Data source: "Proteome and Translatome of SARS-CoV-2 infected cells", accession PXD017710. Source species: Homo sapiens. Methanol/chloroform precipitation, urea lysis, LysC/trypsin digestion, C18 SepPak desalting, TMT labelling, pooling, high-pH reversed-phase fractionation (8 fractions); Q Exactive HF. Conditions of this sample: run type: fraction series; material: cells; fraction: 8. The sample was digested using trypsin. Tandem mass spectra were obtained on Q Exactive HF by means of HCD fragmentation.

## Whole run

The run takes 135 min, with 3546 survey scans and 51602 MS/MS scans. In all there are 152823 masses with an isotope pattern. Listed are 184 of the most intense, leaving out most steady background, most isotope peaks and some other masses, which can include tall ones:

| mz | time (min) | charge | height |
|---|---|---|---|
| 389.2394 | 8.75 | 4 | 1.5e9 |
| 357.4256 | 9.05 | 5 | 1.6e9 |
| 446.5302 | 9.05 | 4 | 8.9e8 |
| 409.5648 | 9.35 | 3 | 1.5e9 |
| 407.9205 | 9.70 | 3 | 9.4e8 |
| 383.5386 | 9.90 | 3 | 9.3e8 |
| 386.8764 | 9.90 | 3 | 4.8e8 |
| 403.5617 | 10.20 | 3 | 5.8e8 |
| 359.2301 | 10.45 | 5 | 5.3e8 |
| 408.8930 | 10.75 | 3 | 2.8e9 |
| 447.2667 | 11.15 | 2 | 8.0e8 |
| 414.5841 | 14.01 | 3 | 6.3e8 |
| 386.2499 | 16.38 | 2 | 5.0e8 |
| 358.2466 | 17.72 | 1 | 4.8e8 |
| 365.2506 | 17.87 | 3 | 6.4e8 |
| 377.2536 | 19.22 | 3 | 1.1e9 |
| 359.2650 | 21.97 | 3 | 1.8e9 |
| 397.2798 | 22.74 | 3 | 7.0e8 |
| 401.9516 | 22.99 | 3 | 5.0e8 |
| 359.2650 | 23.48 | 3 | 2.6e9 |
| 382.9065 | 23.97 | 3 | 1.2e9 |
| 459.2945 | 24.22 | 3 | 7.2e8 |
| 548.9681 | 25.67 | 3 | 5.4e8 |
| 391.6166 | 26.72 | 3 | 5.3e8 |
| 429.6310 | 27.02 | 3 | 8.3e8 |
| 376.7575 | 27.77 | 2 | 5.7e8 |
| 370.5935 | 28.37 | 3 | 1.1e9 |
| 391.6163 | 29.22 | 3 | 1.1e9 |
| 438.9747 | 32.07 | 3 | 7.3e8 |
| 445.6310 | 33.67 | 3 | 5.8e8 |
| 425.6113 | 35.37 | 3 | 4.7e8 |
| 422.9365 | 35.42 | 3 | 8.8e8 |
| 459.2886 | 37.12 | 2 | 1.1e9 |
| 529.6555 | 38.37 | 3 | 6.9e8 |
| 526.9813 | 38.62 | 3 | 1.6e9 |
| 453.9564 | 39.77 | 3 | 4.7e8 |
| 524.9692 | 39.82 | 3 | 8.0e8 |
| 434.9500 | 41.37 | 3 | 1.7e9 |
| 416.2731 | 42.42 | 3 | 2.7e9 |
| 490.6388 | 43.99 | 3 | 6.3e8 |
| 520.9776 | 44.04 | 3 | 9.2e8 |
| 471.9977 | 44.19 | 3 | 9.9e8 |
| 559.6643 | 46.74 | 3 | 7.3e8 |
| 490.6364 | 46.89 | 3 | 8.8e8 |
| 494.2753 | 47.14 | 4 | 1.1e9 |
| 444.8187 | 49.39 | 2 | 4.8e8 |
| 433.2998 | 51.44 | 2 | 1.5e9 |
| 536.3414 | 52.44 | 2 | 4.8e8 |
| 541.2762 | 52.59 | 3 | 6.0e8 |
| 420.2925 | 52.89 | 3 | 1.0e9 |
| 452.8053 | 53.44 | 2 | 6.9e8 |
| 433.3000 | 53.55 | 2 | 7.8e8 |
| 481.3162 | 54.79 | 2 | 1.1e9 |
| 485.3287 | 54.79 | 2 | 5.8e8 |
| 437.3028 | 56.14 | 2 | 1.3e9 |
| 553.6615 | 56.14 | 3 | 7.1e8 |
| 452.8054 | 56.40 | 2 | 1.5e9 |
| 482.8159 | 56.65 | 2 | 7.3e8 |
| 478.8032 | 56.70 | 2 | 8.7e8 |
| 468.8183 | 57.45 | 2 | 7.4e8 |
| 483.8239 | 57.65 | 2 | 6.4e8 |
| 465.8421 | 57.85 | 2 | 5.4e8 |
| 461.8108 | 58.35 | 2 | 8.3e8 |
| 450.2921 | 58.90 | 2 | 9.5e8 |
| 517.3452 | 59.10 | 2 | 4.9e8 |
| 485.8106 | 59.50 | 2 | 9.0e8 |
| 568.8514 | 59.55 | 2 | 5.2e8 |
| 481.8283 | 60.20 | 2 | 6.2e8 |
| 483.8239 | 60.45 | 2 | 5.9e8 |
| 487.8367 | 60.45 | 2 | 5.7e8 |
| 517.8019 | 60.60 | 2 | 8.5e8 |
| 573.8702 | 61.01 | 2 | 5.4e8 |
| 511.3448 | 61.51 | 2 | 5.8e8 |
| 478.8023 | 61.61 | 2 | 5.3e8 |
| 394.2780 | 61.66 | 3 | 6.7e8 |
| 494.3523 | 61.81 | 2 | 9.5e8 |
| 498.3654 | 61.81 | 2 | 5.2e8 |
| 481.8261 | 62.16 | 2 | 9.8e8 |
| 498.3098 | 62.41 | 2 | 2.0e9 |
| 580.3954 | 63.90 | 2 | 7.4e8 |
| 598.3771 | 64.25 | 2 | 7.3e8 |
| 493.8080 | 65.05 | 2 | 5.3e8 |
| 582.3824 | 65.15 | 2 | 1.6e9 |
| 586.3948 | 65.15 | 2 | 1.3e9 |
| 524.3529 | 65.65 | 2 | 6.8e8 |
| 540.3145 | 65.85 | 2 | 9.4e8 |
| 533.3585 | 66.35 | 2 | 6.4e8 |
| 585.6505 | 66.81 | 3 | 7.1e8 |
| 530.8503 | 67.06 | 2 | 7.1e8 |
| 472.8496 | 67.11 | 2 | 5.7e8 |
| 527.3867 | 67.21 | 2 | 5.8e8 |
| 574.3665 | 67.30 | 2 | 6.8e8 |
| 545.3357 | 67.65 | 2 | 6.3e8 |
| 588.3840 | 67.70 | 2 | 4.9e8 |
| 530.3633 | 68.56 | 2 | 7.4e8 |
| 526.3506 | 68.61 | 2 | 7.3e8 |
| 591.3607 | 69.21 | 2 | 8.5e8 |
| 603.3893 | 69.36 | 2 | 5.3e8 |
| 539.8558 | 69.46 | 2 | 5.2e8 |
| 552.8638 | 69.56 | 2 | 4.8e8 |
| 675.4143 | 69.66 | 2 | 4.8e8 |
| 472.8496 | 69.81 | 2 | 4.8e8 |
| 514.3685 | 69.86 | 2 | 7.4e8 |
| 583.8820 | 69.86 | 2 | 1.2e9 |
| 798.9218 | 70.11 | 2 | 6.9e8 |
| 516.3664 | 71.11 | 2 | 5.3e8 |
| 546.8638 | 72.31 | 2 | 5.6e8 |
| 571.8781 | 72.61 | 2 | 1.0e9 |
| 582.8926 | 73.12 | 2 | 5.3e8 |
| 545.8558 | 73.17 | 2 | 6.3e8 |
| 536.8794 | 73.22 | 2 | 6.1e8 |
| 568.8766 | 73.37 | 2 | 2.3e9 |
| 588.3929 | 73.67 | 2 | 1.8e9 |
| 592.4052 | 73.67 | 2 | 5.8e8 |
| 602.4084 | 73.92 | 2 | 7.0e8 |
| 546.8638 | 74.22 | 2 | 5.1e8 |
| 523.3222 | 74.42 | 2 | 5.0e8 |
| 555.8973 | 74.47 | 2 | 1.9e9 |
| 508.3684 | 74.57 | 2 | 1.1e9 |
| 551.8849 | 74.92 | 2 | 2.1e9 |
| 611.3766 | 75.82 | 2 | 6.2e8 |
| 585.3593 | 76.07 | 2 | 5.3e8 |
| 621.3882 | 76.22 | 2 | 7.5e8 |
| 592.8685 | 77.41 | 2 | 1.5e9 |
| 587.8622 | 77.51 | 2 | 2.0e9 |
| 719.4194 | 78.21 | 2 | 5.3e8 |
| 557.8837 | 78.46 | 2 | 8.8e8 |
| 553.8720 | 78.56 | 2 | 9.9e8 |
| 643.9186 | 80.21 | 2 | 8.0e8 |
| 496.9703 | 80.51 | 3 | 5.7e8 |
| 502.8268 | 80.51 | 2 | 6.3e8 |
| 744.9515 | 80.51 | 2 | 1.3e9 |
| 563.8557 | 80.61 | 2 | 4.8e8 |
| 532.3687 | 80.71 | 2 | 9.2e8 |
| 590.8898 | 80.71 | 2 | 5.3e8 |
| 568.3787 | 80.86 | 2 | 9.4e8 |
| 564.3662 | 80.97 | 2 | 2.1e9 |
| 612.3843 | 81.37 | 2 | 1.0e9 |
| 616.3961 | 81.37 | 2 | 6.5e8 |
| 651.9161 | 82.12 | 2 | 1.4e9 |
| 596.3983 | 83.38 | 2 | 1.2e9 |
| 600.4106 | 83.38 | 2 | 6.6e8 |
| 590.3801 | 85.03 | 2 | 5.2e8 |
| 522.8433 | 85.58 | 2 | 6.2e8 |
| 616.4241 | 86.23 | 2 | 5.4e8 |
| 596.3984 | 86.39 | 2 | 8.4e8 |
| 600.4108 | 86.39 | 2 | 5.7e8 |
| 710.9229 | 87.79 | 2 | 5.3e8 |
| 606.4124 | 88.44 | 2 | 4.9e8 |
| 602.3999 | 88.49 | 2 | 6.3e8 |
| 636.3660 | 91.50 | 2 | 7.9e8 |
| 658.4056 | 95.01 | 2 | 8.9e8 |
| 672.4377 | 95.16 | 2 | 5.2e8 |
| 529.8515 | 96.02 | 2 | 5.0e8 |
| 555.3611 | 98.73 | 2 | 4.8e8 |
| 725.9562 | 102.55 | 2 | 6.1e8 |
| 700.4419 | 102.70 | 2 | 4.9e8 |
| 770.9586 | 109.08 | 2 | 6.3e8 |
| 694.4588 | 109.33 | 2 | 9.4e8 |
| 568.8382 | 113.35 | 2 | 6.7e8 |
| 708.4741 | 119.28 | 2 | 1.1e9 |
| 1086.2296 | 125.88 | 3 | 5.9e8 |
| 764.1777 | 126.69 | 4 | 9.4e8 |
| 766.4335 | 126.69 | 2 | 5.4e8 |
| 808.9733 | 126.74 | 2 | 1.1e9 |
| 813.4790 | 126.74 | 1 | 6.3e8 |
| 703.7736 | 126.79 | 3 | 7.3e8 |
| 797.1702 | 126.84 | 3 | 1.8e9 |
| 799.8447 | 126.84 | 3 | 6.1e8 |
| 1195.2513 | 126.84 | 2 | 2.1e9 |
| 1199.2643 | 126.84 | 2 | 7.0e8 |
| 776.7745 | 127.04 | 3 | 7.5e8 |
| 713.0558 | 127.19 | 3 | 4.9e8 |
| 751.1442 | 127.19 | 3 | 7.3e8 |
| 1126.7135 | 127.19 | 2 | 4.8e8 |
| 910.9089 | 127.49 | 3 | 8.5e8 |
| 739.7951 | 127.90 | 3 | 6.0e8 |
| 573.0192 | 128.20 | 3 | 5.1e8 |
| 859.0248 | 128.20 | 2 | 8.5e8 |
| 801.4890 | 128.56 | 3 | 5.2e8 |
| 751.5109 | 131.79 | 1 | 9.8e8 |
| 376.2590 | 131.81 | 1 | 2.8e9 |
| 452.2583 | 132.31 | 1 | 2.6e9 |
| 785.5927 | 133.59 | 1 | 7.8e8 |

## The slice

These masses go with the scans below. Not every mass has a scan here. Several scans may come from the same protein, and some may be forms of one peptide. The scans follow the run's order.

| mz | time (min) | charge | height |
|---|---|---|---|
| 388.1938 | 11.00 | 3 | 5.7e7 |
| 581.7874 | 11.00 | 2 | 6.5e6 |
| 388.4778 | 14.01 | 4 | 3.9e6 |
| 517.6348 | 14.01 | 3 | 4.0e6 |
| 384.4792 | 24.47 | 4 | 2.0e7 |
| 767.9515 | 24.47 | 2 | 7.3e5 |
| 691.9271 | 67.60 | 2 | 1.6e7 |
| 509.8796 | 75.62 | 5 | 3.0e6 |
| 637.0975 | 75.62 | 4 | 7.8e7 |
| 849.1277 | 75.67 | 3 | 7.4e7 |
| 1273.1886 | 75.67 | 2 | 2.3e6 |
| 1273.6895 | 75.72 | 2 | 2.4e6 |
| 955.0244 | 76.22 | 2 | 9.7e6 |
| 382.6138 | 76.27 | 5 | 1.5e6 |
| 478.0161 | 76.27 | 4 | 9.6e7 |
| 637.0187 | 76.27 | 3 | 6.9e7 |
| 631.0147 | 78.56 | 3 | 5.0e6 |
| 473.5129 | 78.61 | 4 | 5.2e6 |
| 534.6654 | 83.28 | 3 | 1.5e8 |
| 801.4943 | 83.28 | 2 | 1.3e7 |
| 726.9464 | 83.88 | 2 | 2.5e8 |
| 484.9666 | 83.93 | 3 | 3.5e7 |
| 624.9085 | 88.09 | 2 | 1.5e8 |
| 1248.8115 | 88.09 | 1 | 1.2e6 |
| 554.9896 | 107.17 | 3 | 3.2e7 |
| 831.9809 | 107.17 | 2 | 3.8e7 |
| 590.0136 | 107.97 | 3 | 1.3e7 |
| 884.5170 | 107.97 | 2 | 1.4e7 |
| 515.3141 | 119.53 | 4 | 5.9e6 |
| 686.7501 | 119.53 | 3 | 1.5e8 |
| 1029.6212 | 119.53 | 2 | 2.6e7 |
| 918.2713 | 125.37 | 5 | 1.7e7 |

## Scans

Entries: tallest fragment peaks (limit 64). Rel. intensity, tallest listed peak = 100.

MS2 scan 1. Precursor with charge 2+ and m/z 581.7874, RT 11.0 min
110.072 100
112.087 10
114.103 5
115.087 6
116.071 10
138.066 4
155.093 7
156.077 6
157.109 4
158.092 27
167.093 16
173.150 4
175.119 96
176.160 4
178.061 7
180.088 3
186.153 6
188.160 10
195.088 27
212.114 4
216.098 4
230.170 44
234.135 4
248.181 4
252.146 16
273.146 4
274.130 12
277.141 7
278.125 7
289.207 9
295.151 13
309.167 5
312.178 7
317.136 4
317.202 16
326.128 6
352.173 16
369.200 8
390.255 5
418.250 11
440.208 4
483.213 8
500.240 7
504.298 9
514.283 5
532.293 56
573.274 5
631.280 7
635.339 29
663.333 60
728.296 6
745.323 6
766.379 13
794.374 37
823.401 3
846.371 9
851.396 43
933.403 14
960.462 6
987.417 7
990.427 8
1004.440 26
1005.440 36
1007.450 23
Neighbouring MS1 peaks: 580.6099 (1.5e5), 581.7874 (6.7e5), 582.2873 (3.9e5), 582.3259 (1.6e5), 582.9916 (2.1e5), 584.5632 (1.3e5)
Peak annotations: 175.119 is y1, 312.178 is y2, 369.200 is y3, 500.240 is y4, 631.280 is y5, 745.323 is y6, 846.371 is y7, 317.202 is b1, 418.250 is b2, 532.293 is b3, 663.333 is b4, 794.374 is b5, 851.396 is b6, 157.109 is y1-H2O, 158.092 is y1-NH3, 295.151 is y2-NH3, 352.173 is y3-NH3, 483.213 is y4-NH3, 728.296 is y6-NH3, 514.283 is b3-H2O, 289.207 is a1, 390.255 is a2, 504.298 is a3, 635.339 is a4, 766.379 is a5, 823.401 is a6, 573.274 is precursor-NH3++, 167.093 is internal-GH-CO, 195.088 is internal-GH, 216.098 is internal-TN, 326.128 is internal-MGH, 110.072 is immonium H, 112.087 is immonium R-NH3, 230.170 is tag ion
Proposed peptide: (+229.16)-STNMMGHR, 99%

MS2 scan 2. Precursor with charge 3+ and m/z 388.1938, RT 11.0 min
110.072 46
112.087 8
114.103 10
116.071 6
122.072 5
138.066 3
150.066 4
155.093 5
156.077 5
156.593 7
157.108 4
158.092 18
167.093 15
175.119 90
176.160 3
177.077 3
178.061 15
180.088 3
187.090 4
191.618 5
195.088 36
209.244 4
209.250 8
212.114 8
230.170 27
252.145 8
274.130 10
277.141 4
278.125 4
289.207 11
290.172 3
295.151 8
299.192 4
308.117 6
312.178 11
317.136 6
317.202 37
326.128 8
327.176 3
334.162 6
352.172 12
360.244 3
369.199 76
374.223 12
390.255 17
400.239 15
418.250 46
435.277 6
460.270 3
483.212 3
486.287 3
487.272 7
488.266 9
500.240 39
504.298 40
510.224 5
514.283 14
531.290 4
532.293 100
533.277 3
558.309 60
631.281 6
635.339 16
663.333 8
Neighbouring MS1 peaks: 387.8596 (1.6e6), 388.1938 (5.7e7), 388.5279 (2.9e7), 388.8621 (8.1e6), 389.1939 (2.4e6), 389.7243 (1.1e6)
Same neutral mass as scan 1, in a different charge state and at about the same time. Recurring here: scan 1's b2, b3, b4, y1, y2, y3, y4 and y5.
Peak annotations: 175.119 is y1, 312.178 is y2, 156.593 is y2++, 369.199 is y3, 500.240 is y4, 631.281 is y5, 317.202 is b1, 418.250 is b2, 532.293 is b3, 663.333 is b4, 157.108 is y1-H2O, 158.092 is y1-NH3, 295.151 is y2-NH3, 352.172 is y3-NH3, 483.212 is y4-NH3, 400.239 is b2-H2O, 514.283 is b3-H2O, 289.207 is a1, 390.255 is a2, 504.298 is a3, 635.339 is a4, 167.093 is internal-GH-CO, 195.088 is internal-GH, 326.128 is internal-MGH, 110.072 is immonium H, 112.087 is immonium R-NH3, 230.170 is tag ion
Proposed peptide: (+229.16)-STNMMGHR, 99%

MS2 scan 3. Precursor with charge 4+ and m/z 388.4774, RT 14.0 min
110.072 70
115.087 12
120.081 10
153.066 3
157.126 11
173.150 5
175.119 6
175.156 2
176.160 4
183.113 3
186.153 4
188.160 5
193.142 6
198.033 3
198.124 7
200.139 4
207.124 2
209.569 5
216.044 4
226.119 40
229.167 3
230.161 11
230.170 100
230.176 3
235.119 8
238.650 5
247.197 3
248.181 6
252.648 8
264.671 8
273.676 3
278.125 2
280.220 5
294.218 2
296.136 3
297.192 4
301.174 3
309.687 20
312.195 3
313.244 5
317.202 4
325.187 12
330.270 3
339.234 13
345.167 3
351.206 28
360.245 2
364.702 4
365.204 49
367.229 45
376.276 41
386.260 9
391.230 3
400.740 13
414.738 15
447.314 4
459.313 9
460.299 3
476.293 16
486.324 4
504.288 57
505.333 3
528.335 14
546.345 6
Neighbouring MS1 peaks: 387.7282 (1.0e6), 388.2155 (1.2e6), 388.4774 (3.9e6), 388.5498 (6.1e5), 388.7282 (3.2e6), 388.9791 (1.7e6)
Peak annotations: 376.276 is y1, 367.229 is b1, 504.288 is b2, 252.648 is b2++, 301.174 is b3++, 365.204 is b4++, 414.738 is b5++, 459.313 is y2-CH4SO, 546.345 is y3-CH4SO, 339.234 is a1, 476.293 is a2, 198.124 is internal-PQ-CO, 207.124 is internal-HP-CO, 226.119 is internal-PQ, 235.119 is internal-HP, 325.187 is internal-PQV, 110.072 is immonium H, 230.170 is tag ion
Proposed peptide: (+229.16)-HHPQVLSM(+15.99)K(+229.16), 95%

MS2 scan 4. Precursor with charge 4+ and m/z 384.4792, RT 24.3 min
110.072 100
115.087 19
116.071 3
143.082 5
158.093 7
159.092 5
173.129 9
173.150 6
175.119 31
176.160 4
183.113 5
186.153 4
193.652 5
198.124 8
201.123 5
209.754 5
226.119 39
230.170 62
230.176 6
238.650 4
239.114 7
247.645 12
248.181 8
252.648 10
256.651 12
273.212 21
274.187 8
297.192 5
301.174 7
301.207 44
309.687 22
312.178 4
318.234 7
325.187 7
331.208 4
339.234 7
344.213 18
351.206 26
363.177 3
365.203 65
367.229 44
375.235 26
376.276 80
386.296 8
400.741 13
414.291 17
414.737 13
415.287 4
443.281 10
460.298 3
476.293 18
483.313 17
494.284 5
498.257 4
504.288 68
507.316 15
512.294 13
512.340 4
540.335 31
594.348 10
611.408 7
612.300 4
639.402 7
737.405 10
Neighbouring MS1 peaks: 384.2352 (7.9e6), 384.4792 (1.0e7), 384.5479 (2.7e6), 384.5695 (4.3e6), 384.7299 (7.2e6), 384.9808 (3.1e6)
Against scan 3, the neutral mass is about 15.99 Da lighter. The peaks in common include that scan's b1, b2, b2++, b3++, b4++, b5++ and y1.
Peak annotations: 376.276 is y1, 507.316 is y2, 594.348 is y3, 367.229 is b1, 504.288 is b2, 252.648 is b2++, 301.174 is b3++, 365.203 is b4++, 414.737 is b5++, 339.234 is a1, 476.293 is a2, 173.129 is internal-LS-CO, 183.113 is internal-LS-H2O, 198.124 is internal-PQ-CO, 201.123 is internal-LS, 226.119 is internal-PQ, 325.187 is internal-PQV, 363.177 is internal-HPQ, 110.072 is immonium H, 230.170 is tag ion
Proposed peptide: (+229.16)-HHPQVLSMK(+229.16), 99%

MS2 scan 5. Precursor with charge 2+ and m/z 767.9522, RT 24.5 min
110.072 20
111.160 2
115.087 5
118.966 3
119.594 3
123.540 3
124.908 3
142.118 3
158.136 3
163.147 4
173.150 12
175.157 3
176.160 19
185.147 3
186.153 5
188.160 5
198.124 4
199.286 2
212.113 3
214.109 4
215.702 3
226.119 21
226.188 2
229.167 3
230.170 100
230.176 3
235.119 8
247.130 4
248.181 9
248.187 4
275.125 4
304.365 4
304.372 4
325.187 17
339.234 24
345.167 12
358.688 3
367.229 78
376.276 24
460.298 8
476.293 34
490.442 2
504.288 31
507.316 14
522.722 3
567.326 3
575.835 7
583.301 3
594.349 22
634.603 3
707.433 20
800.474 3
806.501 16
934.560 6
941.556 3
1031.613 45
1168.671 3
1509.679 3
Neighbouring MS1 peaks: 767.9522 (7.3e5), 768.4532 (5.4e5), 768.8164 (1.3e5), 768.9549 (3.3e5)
The same neutral mass as scan 4, at another charge and at about the same time. Shared peaks include that scan's b1, b2, y1, y2 and y3.
Peak annotations: 376.276 is y1, 507.316 is y2, 594.349 is y3, 707.433 is y4, 806.501 is y5, 934.560 is y6, 1031.613 is y7, 1168.671 is y8, 367.229 is b1, 504.288 is b2, 941.556 is b6, 575.835 is y8-H2O++, 339.234 is a1, 476.293 is a2, 198.124 is internal-PQ-CO, 226.119 is internal-PQ, 235.119 is internal-HP, 325.187 is internal-PQV, 110.072 is immonium H, 230.170 is tag ion
Proposed peptide: (+229.16)-HHPQVLSMK(+229.16), 99%

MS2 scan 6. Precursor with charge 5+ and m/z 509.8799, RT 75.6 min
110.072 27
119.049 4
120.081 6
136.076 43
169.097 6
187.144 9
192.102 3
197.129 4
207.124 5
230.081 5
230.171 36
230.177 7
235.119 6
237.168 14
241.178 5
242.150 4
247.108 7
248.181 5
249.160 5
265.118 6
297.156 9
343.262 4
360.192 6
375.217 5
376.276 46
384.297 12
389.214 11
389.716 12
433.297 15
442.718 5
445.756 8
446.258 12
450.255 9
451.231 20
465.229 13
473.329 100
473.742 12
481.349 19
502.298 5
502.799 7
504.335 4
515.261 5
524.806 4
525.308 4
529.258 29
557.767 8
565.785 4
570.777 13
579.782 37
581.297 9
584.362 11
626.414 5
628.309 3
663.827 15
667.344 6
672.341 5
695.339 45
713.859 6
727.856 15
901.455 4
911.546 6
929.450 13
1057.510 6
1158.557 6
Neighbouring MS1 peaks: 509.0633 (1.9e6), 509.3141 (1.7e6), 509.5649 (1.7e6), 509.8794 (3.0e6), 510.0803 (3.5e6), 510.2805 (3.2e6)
Peak annotations: 376.276 is y1, 473.329 is y2, 237.168 is y2++, 450.255 is b2, 581.297 is b3, 695.339 is b4, 929.450 is b6, 465.229 is b6++, 1057.510 is b7, 529.258 is b7++, 1158.557 is b8, 579.782 is b8++, 628.309 is b9++, 663.827 is b10++, 727.856 is b11++, 584.362 is y3-NH3, 570.777 is b8-H2O++, 667.344 is a4, 901.455 is a6, 169.097 is internal-PA, 207.124 is internal-PH-CO, 235.119 is internal-PH, 242.150 is internal-QL, 247.108 is internal-YT-H2O, 265.118 is internal-YT, 297.156 is internal-PAQ, 110.072 is immonium H, 136.076 is immonium Y, 230.171 is tag ion
Proposed peptide: (+229.16)-YGMNPHQTPAQLYTLQPK(+229.16), 99%

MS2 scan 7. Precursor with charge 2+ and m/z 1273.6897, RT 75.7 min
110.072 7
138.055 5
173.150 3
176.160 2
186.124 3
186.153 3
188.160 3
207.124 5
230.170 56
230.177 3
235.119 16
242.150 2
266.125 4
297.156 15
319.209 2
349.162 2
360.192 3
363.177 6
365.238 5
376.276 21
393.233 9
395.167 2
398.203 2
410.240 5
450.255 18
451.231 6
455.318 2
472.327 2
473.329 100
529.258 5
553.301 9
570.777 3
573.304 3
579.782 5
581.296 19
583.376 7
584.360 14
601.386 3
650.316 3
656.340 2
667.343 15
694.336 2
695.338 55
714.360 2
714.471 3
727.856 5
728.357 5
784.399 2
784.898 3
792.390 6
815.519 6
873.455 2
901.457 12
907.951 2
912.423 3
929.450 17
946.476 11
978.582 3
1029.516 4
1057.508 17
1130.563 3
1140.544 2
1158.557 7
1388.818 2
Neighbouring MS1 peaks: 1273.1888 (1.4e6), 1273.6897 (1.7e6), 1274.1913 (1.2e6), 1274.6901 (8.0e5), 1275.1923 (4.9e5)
Peak annotations: 376.276 is y1, 473.329 is y2, 601.386 is y3, 714.471 is y4, 815.519 is y5, 978.582 is y6, 393.233 is b1, 450.255 is b2, 581.296 is b3, 695.338 is b4, 792.390 is b5, 929.450 is b6, 1057.508 is b7, 1158.557 is b8, 727.856 is b11++, 784.399 is b12++, 455.318 is y2-H2O, 583.376 is y3-H2O, 584.360 is y3-NH3, 912.423 is b6-NH3, 1140.544 is b8-H2O, 365.238 is a1, 553.301 is a3, 667.343 is a4, 901.457 is a6, 1029.516 is a7, 1130.563 is a8, 207.124 is internal-PH-CO, 235.119 is internal-PH, 242.150 is internal-QL, 266.125 is internal-HQ, 297.156 is internal-PAQ, 349.162 is internal-NPH, 363.177 is internal-PHQ, 398.203 is internal-QTPA, 410.240 is internal-PAQL, 573.304 is internal-PAQLY, 110.072 is immonium H, 230.170 is tag ion, 728.357 is b11++ iso1, 784.898 is b12++ iso1
Proposed peptide: (+229.16)-YGMNPHQTPAQLYTLQPK(+229.16) via the M+1 peak, 99%

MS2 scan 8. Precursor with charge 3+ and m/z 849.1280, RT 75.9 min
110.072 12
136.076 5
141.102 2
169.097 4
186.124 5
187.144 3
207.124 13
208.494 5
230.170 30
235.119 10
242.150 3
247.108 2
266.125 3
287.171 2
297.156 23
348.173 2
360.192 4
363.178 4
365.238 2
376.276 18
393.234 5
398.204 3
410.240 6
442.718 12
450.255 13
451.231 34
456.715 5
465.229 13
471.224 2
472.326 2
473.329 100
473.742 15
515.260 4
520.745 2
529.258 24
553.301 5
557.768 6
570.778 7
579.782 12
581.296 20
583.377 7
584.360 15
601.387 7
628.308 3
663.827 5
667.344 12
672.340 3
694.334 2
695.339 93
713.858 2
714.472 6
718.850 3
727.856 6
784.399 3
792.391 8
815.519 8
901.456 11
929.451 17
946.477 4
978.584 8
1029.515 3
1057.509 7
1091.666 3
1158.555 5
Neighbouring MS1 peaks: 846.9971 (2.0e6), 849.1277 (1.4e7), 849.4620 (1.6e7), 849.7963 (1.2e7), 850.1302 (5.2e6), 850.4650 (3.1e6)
Same neutral mass as scan 6, at another charge and at about the same time. Shared peaks include scan 6's b7++, b8, b8++, b9++, b10++, b11++, y1 and y2.
Peak annotations: 376.276 is y1, 473.329 is y2, 601.387 is y3, 714.472 is y4, 815.519 is y5, 978.584 is y6, 1091.666 is y7, 393.234 is b1, 450.255 is b2, 581.296 is b3, 695.339 is b4, 792.391 is b5, 929.451 is b6, 465.229 is b6++, 1057.509 is b7, 529.258 is b7++, 1158.555 is b8, 579.782 is b8++, 628.308 is b9++, 663.827 is b10++, 727.856 is b11++, 784.399 is b12++, 583.377 is y3-H2O, 584.360 is y3-NH3, 456.715 is b6-NH3++, 520.745 is b7-NH3++, 570.778 is b8-H2O++, 718.850 is b11-H2O++, 365.238 is a1, 553.301 is a3, 667.344 is a4, 901.456 is a6, 1029.515 is a7, 141.102 is internal-PA-CO, 169.097 is internal-PA, 207.124 is internal-PH-CO, 235.119 is internal-PH, 242.150 is internal-QL, 266.125 is internal-HQ, 297.156 is internal-PAQ, 363.178 is internal-PHQ, 398.204 is internal-QTPA, 410.240 is internal-PAQL, 110.072 is immonium H, 136.076 is immonium Y, 230.170 is tag ion
Proposed peptide: (+229.16)-YGMNPHQTPAQLYTLQPK(+229.16), 99%

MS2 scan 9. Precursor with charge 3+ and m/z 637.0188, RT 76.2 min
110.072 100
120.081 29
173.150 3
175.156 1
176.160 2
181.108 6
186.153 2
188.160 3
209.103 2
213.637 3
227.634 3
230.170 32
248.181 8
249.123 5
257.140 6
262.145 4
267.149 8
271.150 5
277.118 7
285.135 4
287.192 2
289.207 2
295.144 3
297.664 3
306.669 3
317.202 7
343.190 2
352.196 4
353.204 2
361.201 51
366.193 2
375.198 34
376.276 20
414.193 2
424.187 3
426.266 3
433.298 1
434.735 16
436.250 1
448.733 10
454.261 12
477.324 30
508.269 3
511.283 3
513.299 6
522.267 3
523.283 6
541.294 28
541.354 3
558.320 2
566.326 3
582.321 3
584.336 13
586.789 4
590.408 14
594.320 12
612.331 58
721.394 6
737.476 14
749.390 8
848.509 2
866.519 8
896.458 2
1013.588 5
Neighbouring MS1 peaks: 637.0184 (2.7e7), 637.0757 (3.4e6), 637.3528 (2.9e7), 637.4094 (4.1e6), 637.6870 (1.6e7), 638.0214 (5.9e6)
Peak annotations: 376.276 is y1, 477.324 is y2, 590.408 is y3, 737.476 is y4, 866.519 is y5, 1013.588 is y6, 317.202 is b1, 454.261 is b2, 227.634 is b2++, 541.294 is b3, 271.150 is b3++, 612.331 is b4, 306.669 is b4++, 749.390 is b5, 375.198 is b5++, 896.458 is b6, 448.733 is b6++, 522.267 is b7++, 586.789 is b8++, 287.192 is y3-NH3++, 848.509 is y5-H2O, 436.250 is b2-H2O, 523.283 is b3-H2O, 262.145 is b3-H2O++, 594.320 is b4-H2O, 297.664 is b4-H2O++, 366.193 is b5-H2O++, 289.207 is a1, 426.266 is a2, 513.299 is a3, 584.336 is a4, 721.394 is a5, 181.108 is internal-AH-CO, 209.103 is internal-AH, 249.123 is internal-FE-CO, 257.140 is internal-HF-CO, 267.149 is internal-FF-CO, 277.118 is internal-FE, 285.135 is internal-HF, 295.144 is internal-FF, 424.187 is internal-FFE, 110.072 is immonium H, 120.081 is immonium F, 230.170 is tag ion
Proposed peptide: (+229.16)-SHSAHFFEFLTK(+229.16), 99%

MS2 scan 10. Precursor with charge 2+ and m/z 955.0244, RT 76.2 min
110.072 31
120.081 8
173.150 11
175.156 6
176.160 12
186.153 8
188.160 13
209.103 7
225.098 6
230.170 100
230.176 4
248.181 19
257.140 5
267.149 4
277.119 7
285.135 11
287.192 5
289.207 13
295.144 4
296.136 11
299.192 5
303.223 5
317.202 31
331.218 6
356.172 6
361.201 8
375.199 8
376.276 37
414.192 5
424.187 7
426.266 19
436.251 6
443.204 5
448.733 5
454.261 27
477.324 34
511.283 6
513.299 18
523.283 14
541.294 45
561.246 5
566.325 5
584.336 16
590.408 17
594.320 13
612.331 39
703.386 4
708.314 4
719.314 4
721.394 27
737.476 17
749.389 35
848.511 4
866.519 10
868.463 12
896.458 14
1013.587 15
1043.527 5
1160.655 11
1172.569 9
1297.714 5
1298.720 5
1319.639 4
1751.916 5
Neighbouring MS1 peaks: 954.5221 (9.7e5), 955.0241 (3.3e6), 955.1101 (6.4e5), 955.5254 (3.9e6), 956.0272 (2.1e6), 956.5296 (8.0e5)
The same neutral mass as scan 9, in a different charge state and at about the same time. Recurring here: that scan's b6, b6++, y1, y2, y3, y4, y5 and y6.
Peak annotations: 376.276 is y1, 477.324 is y2, 590.408 is y3, 737.476 is y4, 866.519 is y5, 1013.587 is y6, 1160.655 is y7, 1297.714 is y8, 317.202 is b1, 454.261 is b2, 541.294 is b3, 612.331 is b4, 749.389 is b5, 896.458 is b6, 448.733 is b6++, 1043.527 is b7, 1172.569 is b8, 1319.639 is b9, 848.511 is y5-H2O, 436.251 is b2-H2O, 523.283 is b3-H2O, 594.320 is b4-H2O, 289.207 is a1, 426.266 is a2, 513.299 is a3, 584.336 is a4, 721.394 is a5, 868.463 is a6, 209.103 is internal-AH, 225.098 is internal-HS, 257.140 is internal-HF-CO, 267.149 is internal-FF-CO, 277.119 is internal-FE, 285.135 is internal-HF, 295.144 is internal-FF, 296.136 is internal-HSA, 356.172 is internal-AHF, 424.187 is internal-FFE, 443.204 is internal-SAHF, 561.246 is internal-HFFE, 110.072 is immonium H, 120.081 is immonium F, 230.170 is tag ion, 1298.720 is y8 iso1
Proposed peptide: (+229.16)-SHSAHFFEFLTK(+229.16), 99%

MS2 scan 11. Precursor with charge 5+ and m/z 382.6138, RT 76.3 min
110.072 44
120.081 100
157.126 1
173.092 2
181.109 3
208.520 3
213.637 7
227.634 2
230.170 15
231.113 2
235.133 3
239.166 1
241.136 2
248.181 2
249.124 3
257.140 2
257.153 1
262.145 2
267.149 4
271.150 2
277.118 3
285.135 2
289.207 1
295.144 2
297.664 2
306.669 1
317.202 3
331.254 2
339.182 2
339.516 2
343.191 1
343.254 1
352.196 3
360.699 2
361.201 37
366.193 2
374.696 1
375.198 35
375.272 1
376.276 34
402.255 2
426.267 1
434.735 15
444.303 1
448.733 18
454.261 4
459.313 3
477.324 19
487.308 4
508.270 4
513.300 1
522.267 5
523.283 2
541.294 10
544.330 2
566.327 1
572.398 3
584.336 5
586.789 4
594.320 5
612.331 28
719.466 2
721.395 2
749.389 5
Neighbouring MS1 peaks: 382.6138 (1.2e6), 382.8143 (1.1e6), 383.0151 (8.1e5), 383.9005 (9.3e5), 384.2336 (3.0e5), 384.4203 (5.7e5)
The same neutral mass as scan 10, at another charge and at about the same time. The peaks in common include that scan's b1, b2, b3, b4, b5, b6++, y1 and y2.
Peak annotations: 376.276 is y1, 477.324 is y2, 239.166 is y2++, 317.202 is b1, 454.261 is b2, 227.634 is b2++, 541.294 is b3, 271.150 is b3++, 612.331 is b4, 306.669 is b4++, 749.389 is b5, 375.198 is b5++, 448.733 is b6++, 522.267 is b7++, 586.789 is b8++, 459.313 is y2-H2O, 572.398 is y3-H2O, 719.466 is y4-H2O, 523.283 is b3-H2O, 262.145 is b3-H2O++, 594.320 is b4-H2O, 297.664 is b4-H2O++, 366.193 is b5-H2O++, 289.207 is a1, 426.267 is a2, 513.300 is a3, 584.336 is a4, 721.395 is a5, 249.124 is internal-FE-CO, 257.140 is internal-HF-CO, 267.149 is internal-FF-CO, 277.118 is internal-FE, 285.135 is internal-HF, 295.144 is internal-FF, 110.072 is immonium H, 120.081 is immonium F, 230.170 is tag ion
Proposed peptide: (+229.16)-SHSAHFFEFLTK(+229.16), 99%

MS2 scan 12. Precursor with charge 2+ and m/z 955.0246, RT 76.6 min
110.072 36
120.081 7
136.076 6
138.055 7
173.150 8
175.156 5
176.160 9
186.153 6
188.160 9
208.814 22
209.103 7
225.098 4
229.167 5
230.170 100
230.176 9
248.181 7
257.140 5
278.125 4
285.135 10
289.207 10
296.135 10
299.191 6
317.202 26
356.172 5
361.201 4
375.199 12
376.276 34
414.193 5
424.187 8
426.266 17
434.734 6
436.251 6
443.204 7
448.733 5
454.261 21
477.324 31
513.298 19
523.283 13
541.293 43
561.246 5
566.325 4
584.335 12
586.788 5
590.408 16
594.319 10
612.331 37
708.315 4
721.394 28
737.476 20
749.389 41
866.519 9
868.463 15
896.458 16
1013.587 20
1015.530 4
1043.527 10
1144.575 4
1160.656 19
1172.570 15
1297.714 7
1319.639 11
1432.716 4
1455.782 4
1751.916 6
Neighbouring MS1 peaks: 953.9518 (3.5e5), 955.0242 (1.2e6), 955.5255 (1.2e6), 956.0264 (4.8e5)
The same neutral mass as scan 9, at another charge and at about the same time. The peaks in common include scan 9's b6++, b8++, y1, y2, y3, y4, y5 and y6.
Peak annotations: 376.276 is y1, 477.324 is y2, 590.408 is y3, 737.476 is y4, 866.519 is y5, 1013.587 is y6, 1160.656 is y7, 1297.714 is y8, 1455.782 is y10, 317.202 is b1, 454.261 is b2, 541.293 is b3, 612.331 is b4, 749.389 is b5, 896.458 is b6, 448.733 is b6++, 1043.527 is b7, 1172.570 is b8, 586.788 is b8++, 1319.639 is b9, 1432.716 is b10, 436.251 is b2-H2O, 523.283 is b3-H2O, 594.319 is b4-H2O, 289.207 is a1, 426.266 is a2, 513.298 is a3, 584.335 is a4, 721.394 is a5, 868.463 is a6, 1015.530 is a7, 1144.575 is a8, 209.103 is internal-AH, 225.098 is internal-HS, 257.140 is internal-HF-CO, 278.125 is internal-HSA-H2O, 285.135 is internal-HF, 296.135 is internal-HSA, 356.172 is internal-AHF, 424.187 is internal-FFE, 443.204 is internal-SAHF, 561.246 is internal-HFFE, 110.072 is immonium H, 120.081 is immonium F, 230.170 is tag ion
Proposed peptide: (+229.16)-SHSAHFFEFLTK(+229.16), 99%

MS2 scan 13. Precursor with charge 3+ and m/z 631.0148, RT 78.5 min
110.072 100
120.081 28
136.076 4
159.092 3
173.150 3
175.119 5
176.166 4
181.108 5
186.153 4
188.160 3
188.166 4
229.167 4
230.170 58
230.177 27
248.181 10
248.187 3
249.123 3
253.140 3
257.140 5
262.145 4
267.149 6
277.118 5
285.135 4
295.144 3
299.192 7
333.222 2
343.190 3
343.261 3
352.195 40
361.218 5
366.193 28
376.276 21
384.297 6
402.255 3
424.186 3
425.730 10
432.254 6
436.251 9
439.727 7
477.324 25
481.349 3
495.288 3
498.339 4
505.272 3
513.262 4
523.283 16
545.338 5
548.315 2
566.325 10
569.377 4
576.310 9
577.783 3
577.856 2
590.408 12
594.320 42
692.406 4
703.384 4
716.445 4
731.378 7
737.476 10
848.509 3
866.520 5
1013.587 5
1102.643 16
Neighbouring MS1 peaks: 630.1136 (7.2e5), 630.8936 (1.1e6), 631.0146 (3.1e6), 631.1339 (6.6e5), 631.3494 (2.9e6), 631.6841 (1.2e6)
Against scan 11, the neutral mass is about 18.01 Da lighter. Shared peaks include scan 11's y1 and y2. Moved by the same mass, divided by the ion's charge: that scan's b1 to 299.192, b2 to 436.251, b3 to 523.283, b3++ to 262.145, b4 to 594.320.
Peak annotations: 376.276 is y1, 477.324 is y2, 590.408 is y3, 737.476 is y4, 866.520 is y5, 1013.587 is y6, 299.192 is b1, 436.251 is b2, 523.283 is b3, 262.145 is b3++, 594.320 is b4, 731.378 is b5, 366.193 is b5++, 439.727 is b6++, 513.262 is b7++, 577.783 is b8++, 848.509 is y5-H2O, 505.272 is b3-H2O, 253.140 is b3-H2O++, 576.310 is b4-H2O, 495.288 is a3, 566.325 is a4, 703.384 is a5, 249.123 is internal-FE-CO, 257.140 is internal-HF-CO, 267.149 is internal-FF-CO, 277.118 is internal-FE, 285.135 is internal-HF, 295.144 is internal-FF, 424.186 is internal-FFE, 110.072 is immonium H, 120.081 is immonium F, 230.170 is tag ion
Proposed peptide: (+229.16)-S(-18.01)HSAHFFEFLTK(+229.16), 80%; or (+229.16)-SHS(-18.01)AHFFEFLTK(+229.16), 10%
Same sequence; the site is what is uncertain.

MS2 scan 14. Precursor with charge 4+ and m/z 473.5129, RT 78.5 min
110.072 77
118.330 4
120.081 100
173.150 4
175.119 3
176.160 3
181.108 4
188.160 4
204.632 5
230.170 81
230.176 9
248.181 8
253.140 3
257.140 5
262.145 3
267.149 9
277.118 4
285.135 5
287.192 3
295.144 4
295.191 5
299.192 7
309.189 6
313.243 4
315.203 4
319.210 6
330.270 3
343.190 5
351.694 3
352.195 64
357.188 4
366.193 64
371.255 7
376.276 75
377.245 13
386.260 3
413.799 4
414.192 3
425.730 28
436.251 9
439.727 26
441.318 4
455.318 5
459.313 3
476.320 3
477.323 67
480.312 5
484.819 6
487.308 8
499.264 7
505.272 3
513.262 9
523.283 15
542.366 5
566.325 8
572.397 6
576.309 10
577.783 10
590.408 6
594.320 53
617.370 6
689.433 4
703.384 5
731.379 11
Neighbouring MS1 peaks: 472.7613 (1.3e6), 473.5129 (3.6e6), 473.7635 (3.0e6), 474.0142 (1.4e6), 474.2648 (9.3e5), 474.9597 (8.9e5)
Compared with scan 11, the neutral mass is about 18.01 Da lighter. The peaks in common include that scan's y1 and y2. Moved by the same mass, divided by the ion's charge: scan 11's b1 to 299.192, b2 to 436.251, b3 to 523.283, b3++ to 262.145, b4 to 594.320.
Peak annotations: 376.276 is y1, 477.323 is y2, 590.408 is y3, 299.192 is b1, 436.251 is b2, 523.283 is b3, 262.145 is b3++, 594.320 is b4, 731.379 is b5, 366.193 is b5++, 439.727 is b6++, 513.262 is b7++, 577.783 is b8++, 459.313 is y2-H2O, 572.397 is y3-H2O, 287.192 is y3-NH3++, 505.272 is b3-H2O, 253.140 is b3-H2O++, 576.309 is b4-H2O, 357.188 is b5-H2O++, 566.325 is a4, 703.384 is a5, 257.140 is internal-HF-CO, 267.149 is internal-FF-CO, 277.118 is internal-FE, 285.135 is internal-HF, 295.144 is internal-FF, 110.072 is immonium H, 120.081 is immonium F, 230.170 is tag ion
Proposed peptide: (+229.16)-S(-18.01)HSAHFFEFLTK(+229.16), 80%; or (+229.16)-SHS(-18.01)AHFFEFLTK(+229.16), 10%
Same sequence; the site is what is uncertain.

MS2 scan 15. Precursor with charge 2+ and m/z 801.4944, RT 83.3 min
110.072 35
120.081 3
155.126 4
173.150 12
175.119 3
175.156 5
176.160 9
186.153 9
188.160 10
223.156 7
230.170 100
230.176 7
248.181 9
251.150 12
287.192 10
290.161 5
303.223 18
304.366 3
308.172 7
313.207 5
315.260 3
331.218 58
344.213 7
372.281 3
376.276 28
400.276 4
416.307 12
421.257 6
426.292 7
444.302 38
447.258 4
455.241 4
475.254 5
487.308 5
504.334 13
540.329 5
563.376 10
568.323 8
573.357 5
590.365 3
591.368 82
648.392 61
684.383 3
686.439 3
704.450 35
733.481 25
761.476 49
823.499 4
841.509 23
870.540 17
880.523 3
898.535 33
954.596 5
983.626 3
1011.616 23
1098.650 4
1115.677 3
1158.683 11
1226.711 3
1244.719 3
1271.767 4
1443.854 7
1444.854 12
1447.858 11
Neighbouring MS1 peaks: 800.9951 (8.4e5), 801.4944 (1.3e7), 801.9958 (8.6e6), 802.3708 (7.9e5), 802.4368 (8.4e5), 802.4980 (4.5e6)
Peak annotations: 376.276 is y1, 504.334 is y2, 704.450 is y4, 841.509 is y5, 421.257 is y5++, 954.596 is y6, 1158.683 is y8, 1271.767 is y9, 331.218 is b1, 444.302 is b2, 591.368 is b3, 648.392 is b4, 761.476 is b5, 898.535 is b6, 1011.616 is b7, 1098.650 is b8, 1226.711 is b9, 487.308 is y2-NH3, 686.439 is y4-H2O, 823.499 is y5-H2O, 426.292 is b2-H2O, 573.357 is b3-H2O, 880.523 is b6-H2O, 303.223 is a1, 416.307 is a2, 563.376 is a3, 733.481 is a5, 870.540 is a6, 983.626 is a7, 223.156 is internal-LH-CO, 251.150 is internal-LH, 308.172 is internal-GLH, 455.241 is internal-FGLH, 110.072 is immonium H, 120.081 is immonium F, 230.170 is tag ion
Proposed peptide: (+229.16)-TLFGLHLSQK(+229.16), 99%

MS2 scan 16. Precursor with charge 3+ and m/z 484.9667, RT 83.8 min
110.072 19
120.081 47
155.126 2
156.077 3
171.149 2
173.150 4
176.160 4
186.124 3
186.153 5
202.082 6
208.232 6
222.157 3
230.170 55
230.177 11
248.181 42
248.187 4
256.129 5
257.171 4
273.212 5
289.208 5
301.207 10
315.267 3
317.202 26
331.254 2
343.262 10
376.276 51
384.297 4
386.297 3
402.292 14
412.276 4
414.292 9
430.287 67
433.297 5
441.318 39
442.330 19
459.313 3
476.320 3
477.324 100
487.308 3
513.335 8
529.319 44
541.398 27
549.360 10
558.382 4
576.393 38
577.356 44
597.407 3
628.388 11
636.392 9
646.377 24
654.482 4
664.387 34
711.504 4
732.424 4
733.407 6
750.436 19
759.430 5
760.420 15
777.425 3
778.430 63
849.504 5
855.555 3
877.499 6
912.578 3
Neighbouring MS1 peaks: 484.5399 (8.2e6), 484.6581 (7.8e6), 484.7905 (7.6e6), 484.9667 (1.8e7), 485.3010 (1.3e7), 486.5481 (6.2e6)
Peak annotations: 376.276 is y1, 477.324 is y2, 576.393 is y3, 317.202 is b1, 430.287 is b2, 577.356 is b3, 664.387 is b4, 778.430 is b5, 877.499 is b6, 459.313 is y2-H2O, 558.382 is y3-H2O, 412.276 is b2-H2O, 646.377 is b4-H2O, 760.420 is b5-H2O, 289.208 is a1, 402.292 is a2, 549.360 is a3, 636.392 is a4, 750.436 is a5, 849.504 is a6, 202.082 is internal-SN, 120.081 is immonium F, 230.170 is tag ion
Proposed peptide: (+229.16)-SLFSNVVTK(+229.16), 99%

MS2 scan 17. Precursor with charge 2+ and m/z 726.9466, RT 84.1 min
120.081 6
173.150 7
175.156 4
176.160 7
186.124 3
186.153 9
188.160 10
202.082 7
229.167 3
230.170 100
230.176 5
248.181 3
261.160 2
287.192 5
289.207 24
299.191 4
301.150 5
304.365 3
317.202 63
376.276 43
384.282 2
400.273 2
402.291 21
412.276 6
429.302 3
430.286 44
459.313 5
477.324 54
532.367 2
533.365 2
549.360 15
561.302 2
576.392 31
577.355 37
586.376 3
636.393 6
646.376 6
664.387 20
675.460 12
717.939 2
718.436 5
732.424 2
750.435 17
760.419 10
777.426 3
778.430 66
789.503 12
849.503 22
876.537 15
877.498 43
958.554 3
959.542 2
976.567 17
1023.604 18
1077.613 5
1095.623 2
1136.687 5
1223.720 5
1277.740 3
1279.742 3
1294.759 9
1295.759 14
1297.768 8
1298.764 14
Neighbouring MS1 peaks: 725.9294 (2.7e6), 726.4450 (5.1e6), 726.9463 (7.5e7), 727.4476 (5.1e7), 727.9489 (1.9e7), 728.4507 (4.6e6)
Same neutral mass as scan 16, in a different charge state and at about the same time. Shared peaks include that scan's b2, b3, b4, b5, b6, y1, y2 and y3.
Peak annotations: 376.276 is y1, 477.324 is y2, 576.392 is y3, 675.460 is y4, 789.503 is y5, 876.537 is y6, 1023.604 is y7, 1136.687 is y8, 317.202 is b1, 430.286 is b2, 577.355 is b3, 664.387 is b4, 778.430 is b5, 877.498 is b6, 976.567 is b7, 1077.613 is b8, 459.313 is y2-H2O, 412.276 is b2-H2O, 646.376 is b4-H2O, 760.419 is b5-H2O, 958.554 is b7-H2O, 959.542 is b7-NH3, 289.207 is a1, 402.291 is a2, 549.360 is a3, 636.393 is a4, 750.435 is a5, 849.503 is a6, 717.939 is precursor-H2O++, 718.436 is precursor-NH3++, 202.082 is internal-SN, 261.160 is internal-LF, 301.150 is internal-SNV, 120.081 is immonium F, 230.170 is tag ion
Proposed peptide: (+229.16)-SLFSNVVTK(+229.16), 99%

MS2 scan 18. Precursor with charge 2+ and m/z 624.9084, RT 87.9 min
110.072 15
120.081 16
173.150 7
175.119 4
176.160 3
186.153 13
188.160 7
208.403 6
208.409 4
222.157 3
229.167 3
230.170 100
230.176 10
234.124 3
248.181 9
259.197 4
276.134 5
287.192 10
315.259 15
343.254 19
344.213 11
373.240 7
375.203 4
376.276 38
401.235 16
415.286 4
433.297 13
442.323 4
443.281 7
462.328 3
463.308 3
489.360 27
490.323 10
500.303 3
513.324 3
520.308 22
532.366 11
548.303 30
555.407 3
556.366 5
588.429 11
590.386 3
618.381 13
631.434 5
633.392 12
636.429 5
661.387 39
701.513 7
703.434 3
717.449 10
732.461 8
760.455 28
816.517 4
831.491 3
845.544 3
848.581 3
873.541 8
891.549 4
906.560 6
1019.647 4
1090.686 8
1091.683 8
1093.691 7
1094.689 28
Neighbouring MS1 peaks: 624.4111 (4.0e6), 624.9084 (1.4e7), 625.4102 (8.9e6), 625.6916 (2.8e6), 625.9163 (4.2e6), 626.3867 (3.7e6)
Peak annotations: 376.276 is y1, 433.297 is y2, 532.366 is y3, 631.434 is y4, 906.560 is y6, 343.254 is b1, 490.323 is b2, 618.381 is b3, 717.449 is b4, 816.517 is b5, 873.541 is b6, 415.286 is y2-H2O, 315.259 is a1, 462.328 is a2, 590.386 is a3, 845.544 is a6, 375.203 is internal-FQV, 120.081 is immonium F, 230.170 is tag ion
Proposed peptide: (+229.16)-LFQVVGK(+229.16), 90%
Likely co-fragmented peptide: (+229.16)-GNFLVLK(+229.16) (2+), giving 401.235 is b2, 489.360 is y2, 548.303 is b3, 588.429 is y3, 661.387 is b4, 701.513 is y4, 760.455 is b5, 848.581 is y5

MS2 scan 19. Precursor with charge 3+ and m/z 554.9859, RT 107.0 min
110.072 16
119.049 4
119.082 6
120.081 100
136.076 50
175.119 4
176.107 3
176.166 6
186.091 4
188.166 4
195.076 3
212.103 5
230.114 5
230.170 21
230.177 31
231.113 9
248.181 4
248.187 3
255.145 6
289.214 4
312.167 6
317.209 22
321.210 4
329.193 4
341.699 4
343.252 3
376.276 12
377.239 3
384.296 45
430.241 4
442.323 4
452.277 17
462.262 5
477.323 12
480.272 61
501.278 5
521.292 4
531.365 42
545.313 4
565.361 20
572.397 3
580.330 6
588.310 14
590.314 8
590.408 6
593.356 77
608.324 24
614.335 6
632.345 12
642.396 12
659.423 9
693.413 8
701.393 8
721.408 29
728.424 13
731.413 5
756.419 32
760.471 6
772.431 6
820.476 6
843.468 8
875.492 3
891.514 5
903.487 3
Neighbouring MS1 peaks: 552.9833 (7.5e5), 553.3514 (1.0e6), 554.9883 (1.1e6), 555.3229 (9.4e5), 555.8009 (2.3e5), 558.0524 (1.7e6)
Peak annotations: 175.119 is y1, 329.193 is y3, 430.241 is y4, 501.278 is y5, 588.310 is y6, 701.393 is y7, 772.431 is y8, 843.468 is y9, 377.239 is b1, 521.292 is b3, 608.324 is b4, 721.408 is b5, 820.476 is b6, 891.514 is b7, 255.145 is y2-NH3, 312.167 is y3-NH3, 590.314 is b4-H2O, 580.330 is a4, 693.413 is a5, 212.103 is internal-ATG-H2O, 230.114 is internal-ATG, 120.081 is immonium F, 230.170 is tag ion
Proposed peptide: (+229.16)-FSGSLVAALSATGPR, 99%

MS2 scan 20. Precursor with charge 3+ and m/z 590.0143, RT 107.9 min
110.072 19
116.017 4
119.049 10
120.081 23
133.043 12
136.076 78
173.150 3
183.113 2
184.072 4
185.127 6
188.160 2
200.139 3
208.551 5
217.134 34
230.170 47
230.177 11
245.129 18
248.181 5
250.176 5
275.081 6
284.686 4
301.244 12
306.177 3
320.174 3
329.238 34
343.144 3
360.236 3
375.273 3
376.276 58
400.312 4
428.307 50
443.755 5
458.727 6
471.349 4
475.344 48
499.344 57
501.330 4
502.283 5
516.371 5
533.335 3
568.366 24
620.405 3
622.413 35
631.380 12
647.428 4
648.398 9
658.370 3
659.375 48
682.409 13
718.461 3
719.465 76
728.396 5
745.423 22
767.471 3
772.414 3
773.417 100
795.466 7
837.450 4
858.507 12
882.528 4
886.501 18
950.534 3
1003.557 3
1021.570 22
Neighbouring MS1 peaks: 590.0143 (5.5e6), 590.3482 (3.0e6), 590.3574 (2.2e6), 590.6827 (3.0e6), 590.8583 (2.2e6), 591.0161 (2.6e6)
Peak annotations: 376.276 is y1, 475.344 is y2, 622.413 is y3, 719.465 is y4, 360.236 is y4++, 882.528 is y5, 329.238 is b1, 428.307 is b2, 499.344 is b3, 659.375 is b4, 773.417 is b5, 886.501 is b6, 301.244 is a1, 400.312 is a2, 471.349 is a3, 631.380 is a4, 745.423 is a5, 858.507 is a6, 217.134 is internal-PF-CO, 245.129 is internal-PF, 275.081 is internal-C(+57.02)N, 120.081 is immonium F, 133.043 is immonium C(cam), 136.076 is immonium Y, 230.170 is tag ion
Proposed peptide: (+229.16)-VVAC(+57.02)NLYPFVK(+229.16), 99%

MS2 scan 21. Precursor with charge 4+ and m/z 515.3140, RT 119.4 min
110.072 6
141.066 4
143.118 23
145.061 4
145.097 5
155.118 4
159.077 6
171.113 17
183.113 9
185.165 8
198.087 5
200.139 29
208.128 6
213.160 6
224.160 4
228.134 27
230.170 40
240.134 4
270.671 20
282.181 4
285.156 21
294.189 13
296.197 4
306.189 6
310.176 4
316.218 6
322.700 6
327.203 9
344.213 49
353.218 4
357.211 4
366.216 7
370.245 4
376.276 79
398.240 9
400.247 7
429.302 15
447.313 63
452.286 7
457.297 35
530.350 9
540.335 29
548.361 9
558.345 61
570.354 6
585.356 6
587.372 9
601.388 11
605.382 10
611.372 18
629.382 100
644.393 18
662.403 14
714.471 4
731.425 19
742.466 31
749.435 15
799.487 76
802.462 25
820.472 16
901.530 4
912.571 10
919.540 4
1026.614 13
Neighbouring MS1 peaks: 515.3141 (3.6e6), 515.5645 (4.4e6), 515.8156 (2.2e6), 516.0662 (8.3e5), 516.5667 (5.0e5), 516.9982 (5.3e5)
Peak annotations: 376.276 is y1, 447.313 is y2, 224.160 is y2++, 548.361 is y3, 605.382 is y4, 662.403 is y5, 749.435 is y6, 820.472 is y7, 919.540 is y8, 344.213 is b1, 457.297 is b2, 558.345 is b3, 629.382 is b4, 742.466 is b5, 799.487 is b6, 912.571 is b7, 1026.614 is b8, 587.372 is y4-H2O, 294.189 is y4-H2O++, 644.393 is y5-H2O, 322.700 is y5-H2O++, 731.425 is y6-H2O, 366.216 is y6-H2O++, 802.462 is y7-H2O, 901.530 is y8-H2O, 540.335 is b3-H2O, 611.372 is b4-H2O, 316.218 is a1, 429.302 is a2, 530.350 is a3, 601.388 is a4, 714.471 is a5, 141.066 is internal-AS-H2O, 143.118 is internal-LG-CO, 145.061 is internal-SG, 159.077 is internal-AS, 171.113 is internal-LG, 185.165 is internal-LV-CO, 200.139 is internal-LN-CO, 213.160 is internal-LV, 228.134 is internal-LN, 285.156 is internal-GLN, 327.203 is internal-NLV, 398.240 is internal-LGLN, 230.170 is tag ion
Proposed peptide: (+229.16)-NLTALGLNLVASGGTAK(+229.16), 99%

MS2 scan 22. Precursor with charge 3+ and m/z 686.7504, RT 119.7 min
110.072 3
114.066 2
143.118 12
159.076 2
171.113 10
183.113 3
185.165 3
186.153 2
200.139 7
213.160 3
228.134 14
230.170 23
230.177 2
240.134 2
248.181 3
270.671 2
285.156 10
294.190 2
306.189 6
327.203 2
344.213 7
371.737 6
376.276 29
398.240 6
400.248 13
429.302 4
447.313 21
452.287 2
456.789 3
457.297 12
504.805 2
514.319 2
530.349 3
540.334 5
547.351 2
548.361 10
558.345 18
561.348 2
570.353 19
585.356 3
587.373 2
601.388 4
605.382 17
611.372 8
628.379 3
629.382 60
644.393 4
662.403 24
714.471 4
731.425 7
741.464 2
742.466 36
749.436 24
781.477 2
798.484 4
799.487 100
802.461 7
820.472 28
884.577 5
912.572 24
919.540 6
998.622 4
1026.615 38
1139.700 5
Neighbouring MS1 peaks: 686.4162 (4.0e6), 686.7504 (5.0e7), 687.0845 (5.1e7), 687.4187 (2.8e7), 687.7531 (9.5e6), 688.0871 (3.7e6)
The same neutral mass as scan 21, at another charge and at about the same time. Recurring here: that scan's y1, y2, y3, y4, y5, y6, y7 and y8.
Peak annotations: 376.276 is y1, 447.313 is y2, 548.361 is y3, 605.382 is y4, 662.403 is y5, 749.436 is y6, 820.472 is y7, 919.540 is y8, 344.213 is b1, 457.297 is b2, 558.345 is b3, 629.382 is b4, 742.466 is b5, 799.487 is b6, 912.572 is b7, 1026.615 is b8, 1139.700 is b9, 587.373 is y4-H2O, 294.190 is y4-H2O++, 644.393 is y5-H2O, 731.425 is y6-H2O, 802.461 is y7-H2O, 540.334 is b3-H2O, 611.372 is b4-H2O, 781.477 is b6-H2O, 429.302 is a2, 530.349 is a3, 601.388 is a4, 714.471 is a5, 884.577 is a7, 998.622 is a8, 143.118 is internal-LG-CO, 159.076 is internal-AS, 171.113 is internal-LG, 185.165 is internal-LV-CO, 200.139 is internal-LN-CO, 213.160 is internal-LV, 228.134 is internal-LN, 285.156 is internal-GLN, 327.203 is internal-NLV, 398.240 is internal-LGLN, 230.170 is tag ion
Proposed peptide: (+229.16)-NLTALGLNLVASGGTAK(+229.16), 99%

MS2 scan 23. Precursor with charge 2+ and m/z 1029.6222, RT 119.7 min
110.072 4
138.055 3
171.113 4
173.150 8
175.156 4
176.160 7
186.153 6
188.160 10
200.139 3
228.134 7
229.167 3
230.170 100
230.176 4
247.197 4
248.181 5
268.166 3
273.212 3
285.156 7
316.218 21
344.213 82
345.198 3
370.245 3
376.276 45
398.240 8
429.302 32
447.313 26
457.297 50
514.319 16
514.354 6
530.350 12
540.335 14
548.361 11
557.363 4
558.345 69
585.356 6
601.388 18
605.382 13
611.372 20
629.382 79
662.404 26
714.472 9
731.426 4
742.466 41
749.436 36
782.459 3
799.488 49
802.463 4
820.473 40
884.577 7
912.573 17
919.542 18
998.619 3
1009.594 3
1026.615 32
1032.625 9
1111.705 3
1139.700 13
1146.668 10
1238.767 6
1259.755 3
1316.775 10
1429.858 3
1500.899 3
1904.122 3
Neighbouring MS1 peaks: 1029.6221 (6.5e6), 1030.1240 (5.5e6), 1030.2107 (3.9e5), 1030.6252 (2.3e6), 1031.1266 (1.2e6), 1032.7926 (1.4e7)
Same neutral mass as scan 22, at another charge and at about the same time. Shared peaks include scan 22's y1, y2, y3, y4, y5, y6, y7 and y8.
Peak annotations: 376.276 is y1, 447.313 is y2, 548.361 is y3, 605.382 is y4, 662.404 is y5, 749.436 is y6, 820.473 is y7, 919.542 is y8, 1032.625 is y9, 1146.668 is y10, 1259.755 is y11, 1316.775 is y12, 1429.858 is y13, 1500.899 is y14, 344.213 is b1, 457.297 is b2, 558.345 is b3, 629.382 is b4, 742.466 is b5, 799.488 is b6, 912.573 is b7, 1026.615 is b8, 1139.700 is b9, 1238.767 is b10, 731.426 is y6-H2O, 802.463 is y7-H2O, 540.335 is b3-H2O, 611.372 is b4-H2O, 782.459 is b6-NH3, 1009.594 is b8-NH3, 316.218 is a1, 429.302 is a2, 530.350 is a3, 601.388 is a4, 714.472 is a5, 884.577 is a7, 998.619 is a8, 1111.705 is a9, 171.113 is internal-LG, 200.139 is internal-LN-CO, 228.134 is internal-LN, 285.156 is internal-GLN, 398.240 is internal-LGLN, 230.170 is tag ion
Proposed peptide: (+229.16)-NLTALGLNLVASGGTAK(+229.16), 99%

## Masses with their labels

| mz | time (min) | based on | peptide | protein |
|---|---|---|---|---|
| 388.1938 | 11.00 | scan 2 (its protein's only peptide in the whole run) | (+229.16)-STNMMGHR | SEC62 (rests on one peptide) |
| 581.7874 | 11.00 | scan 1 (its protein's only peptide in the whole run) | (+229.16)-STNMMGHR | SEC62 (rests on one peptide) |
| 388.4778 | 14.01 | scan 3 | (+229.16)-HHPQVLSM(+15.99)K(+229.16) | ATIC |
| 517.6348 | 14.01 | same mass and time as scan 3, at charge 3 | (+229.16)-HHPQVLSM(+15.99)K(+229.16) | ATIC |
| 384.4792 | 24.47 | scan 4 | (+229.16)-HHPQVLSMK(+229.16) | ATIC |
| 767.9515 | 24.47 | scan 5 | (+229.16)-HHPQVLSMK(+229.16) | ATIC |
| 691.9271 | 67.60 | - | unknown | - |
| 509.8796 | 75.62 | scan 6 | (+229.16)-YGMNPHQTPAQLYTLQPK(+229.16) | ATIC |
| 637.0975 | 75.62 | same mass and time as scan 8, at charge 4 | (+229.16)-YGMNPHQTPAQLYTLQPK(+229.16) | ATIC |
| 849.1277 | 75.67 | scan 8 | (+229.16)-YGMNPHQTPAQLYTLQPK(+229.16) | ATIC |
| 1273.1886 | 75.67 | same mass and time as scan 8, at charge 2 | (+229.16)-YGMNPHQTPAQLYTLQPK(+229.16) | ATIC |
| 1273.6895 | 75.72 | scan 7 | (+229.16)-YGMNPHQTPAQLYTLQPK(+229.16) via the M+1 peak | ATIC |
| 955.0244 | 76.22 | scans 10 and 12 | (+229.16)-SHSAHFFEFLTK(+229.16) | DDT (or a close relative) |
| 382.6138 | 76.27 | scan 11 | (+229.16)-SHSAHFFEFLTK(+229.16) | DDT (or a close relative) |
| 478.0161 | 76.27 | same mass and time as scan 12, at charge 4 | (+229.16)-SHSAHFFEFLTK(+229.16) | DDT (or a close relative) |
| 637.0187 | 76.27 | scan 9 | (+229.16)-SHSAHFFEFLTK(+229.16) | DDT (or a close relative) |
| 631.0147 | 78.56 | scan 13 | (+229.16)-S(-18.01)HSAHFFEFLTK(+229.16) (site uncertain) | DDT (or a close relative) |
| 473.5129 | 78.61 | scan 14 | (+229.16)-S(-18.01)HSAHFFEFLTK(+229.16) (site uncertain) | DDT (or a close relative) |
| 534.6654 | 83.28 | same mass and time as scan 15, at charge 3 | (+229.16)-TLFGLHLSQK(+229.16) | ATIC |
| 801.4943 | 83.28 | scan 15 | (+229.16)-TLFGLHLSQK(+229.16) | ATIC |
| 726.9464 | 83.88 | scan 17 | (+229.16)-SLFSNVVTK(+229.16) | ATIC |
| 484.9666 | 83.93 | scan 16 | (+229.16)-SLFSNVVTK(+229.16) | ATIC |
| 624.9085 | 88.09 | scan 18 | (+229.16)-LFQVVGK(+229.16) | TMEM175 |
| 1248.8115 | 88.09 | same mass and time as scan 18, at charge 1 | (+229.16)-LFQVVGK(+229.16) | TMEM175 |
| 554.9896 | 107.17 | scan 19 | (+229.16)-FSGSLVAALSATGPR | TMEM175 |
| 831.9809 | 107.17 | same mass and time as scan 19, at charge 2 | (+229.16)-FSGSLVAALSATGPR | TMEM175 |
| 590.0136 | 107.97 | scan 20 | (+229.16)-VVAC(+57.02)NLYPFVK(+229.16) | ATIC |
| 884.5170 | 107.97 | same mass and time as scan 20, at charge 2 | (+229.16)-VVAC(+57.02)NLYPFVK(+229.16) | ATIC |
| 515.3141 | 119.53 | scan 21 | (+229.16)-NLTALGLNLVASGGTAK(+229.16) | ATIC |
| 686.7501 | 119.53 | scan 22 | (+229.16)-NLTALGLNLVASGGTAK(+229.16) | ATIC |
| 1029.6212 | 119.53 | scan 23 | (+229.16)-NLTALGLNLVASGGTAK(+229.16) | ATIC |
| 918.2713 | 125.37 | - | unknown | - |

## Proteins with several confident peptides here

- Scans 3, 4, 5, 6, 7, 8, 15, 16, 17, 20, 21, 22 and 23: 6 peptides of Bifunctional purine biosynthesis protein ATIC (ATIC, P31939). These scans cover residues 23-39, 98-108, 208-225, 380-389, 398-406 and 469-477 of its 592 residues.
- Scans 18 and 19: 2 peptides of Endosomal/lysosomal proton channel TMEM175 (TMEM175, Q9BSA9). These scans cover residues 98-104 and 295-309 of its 504 residues.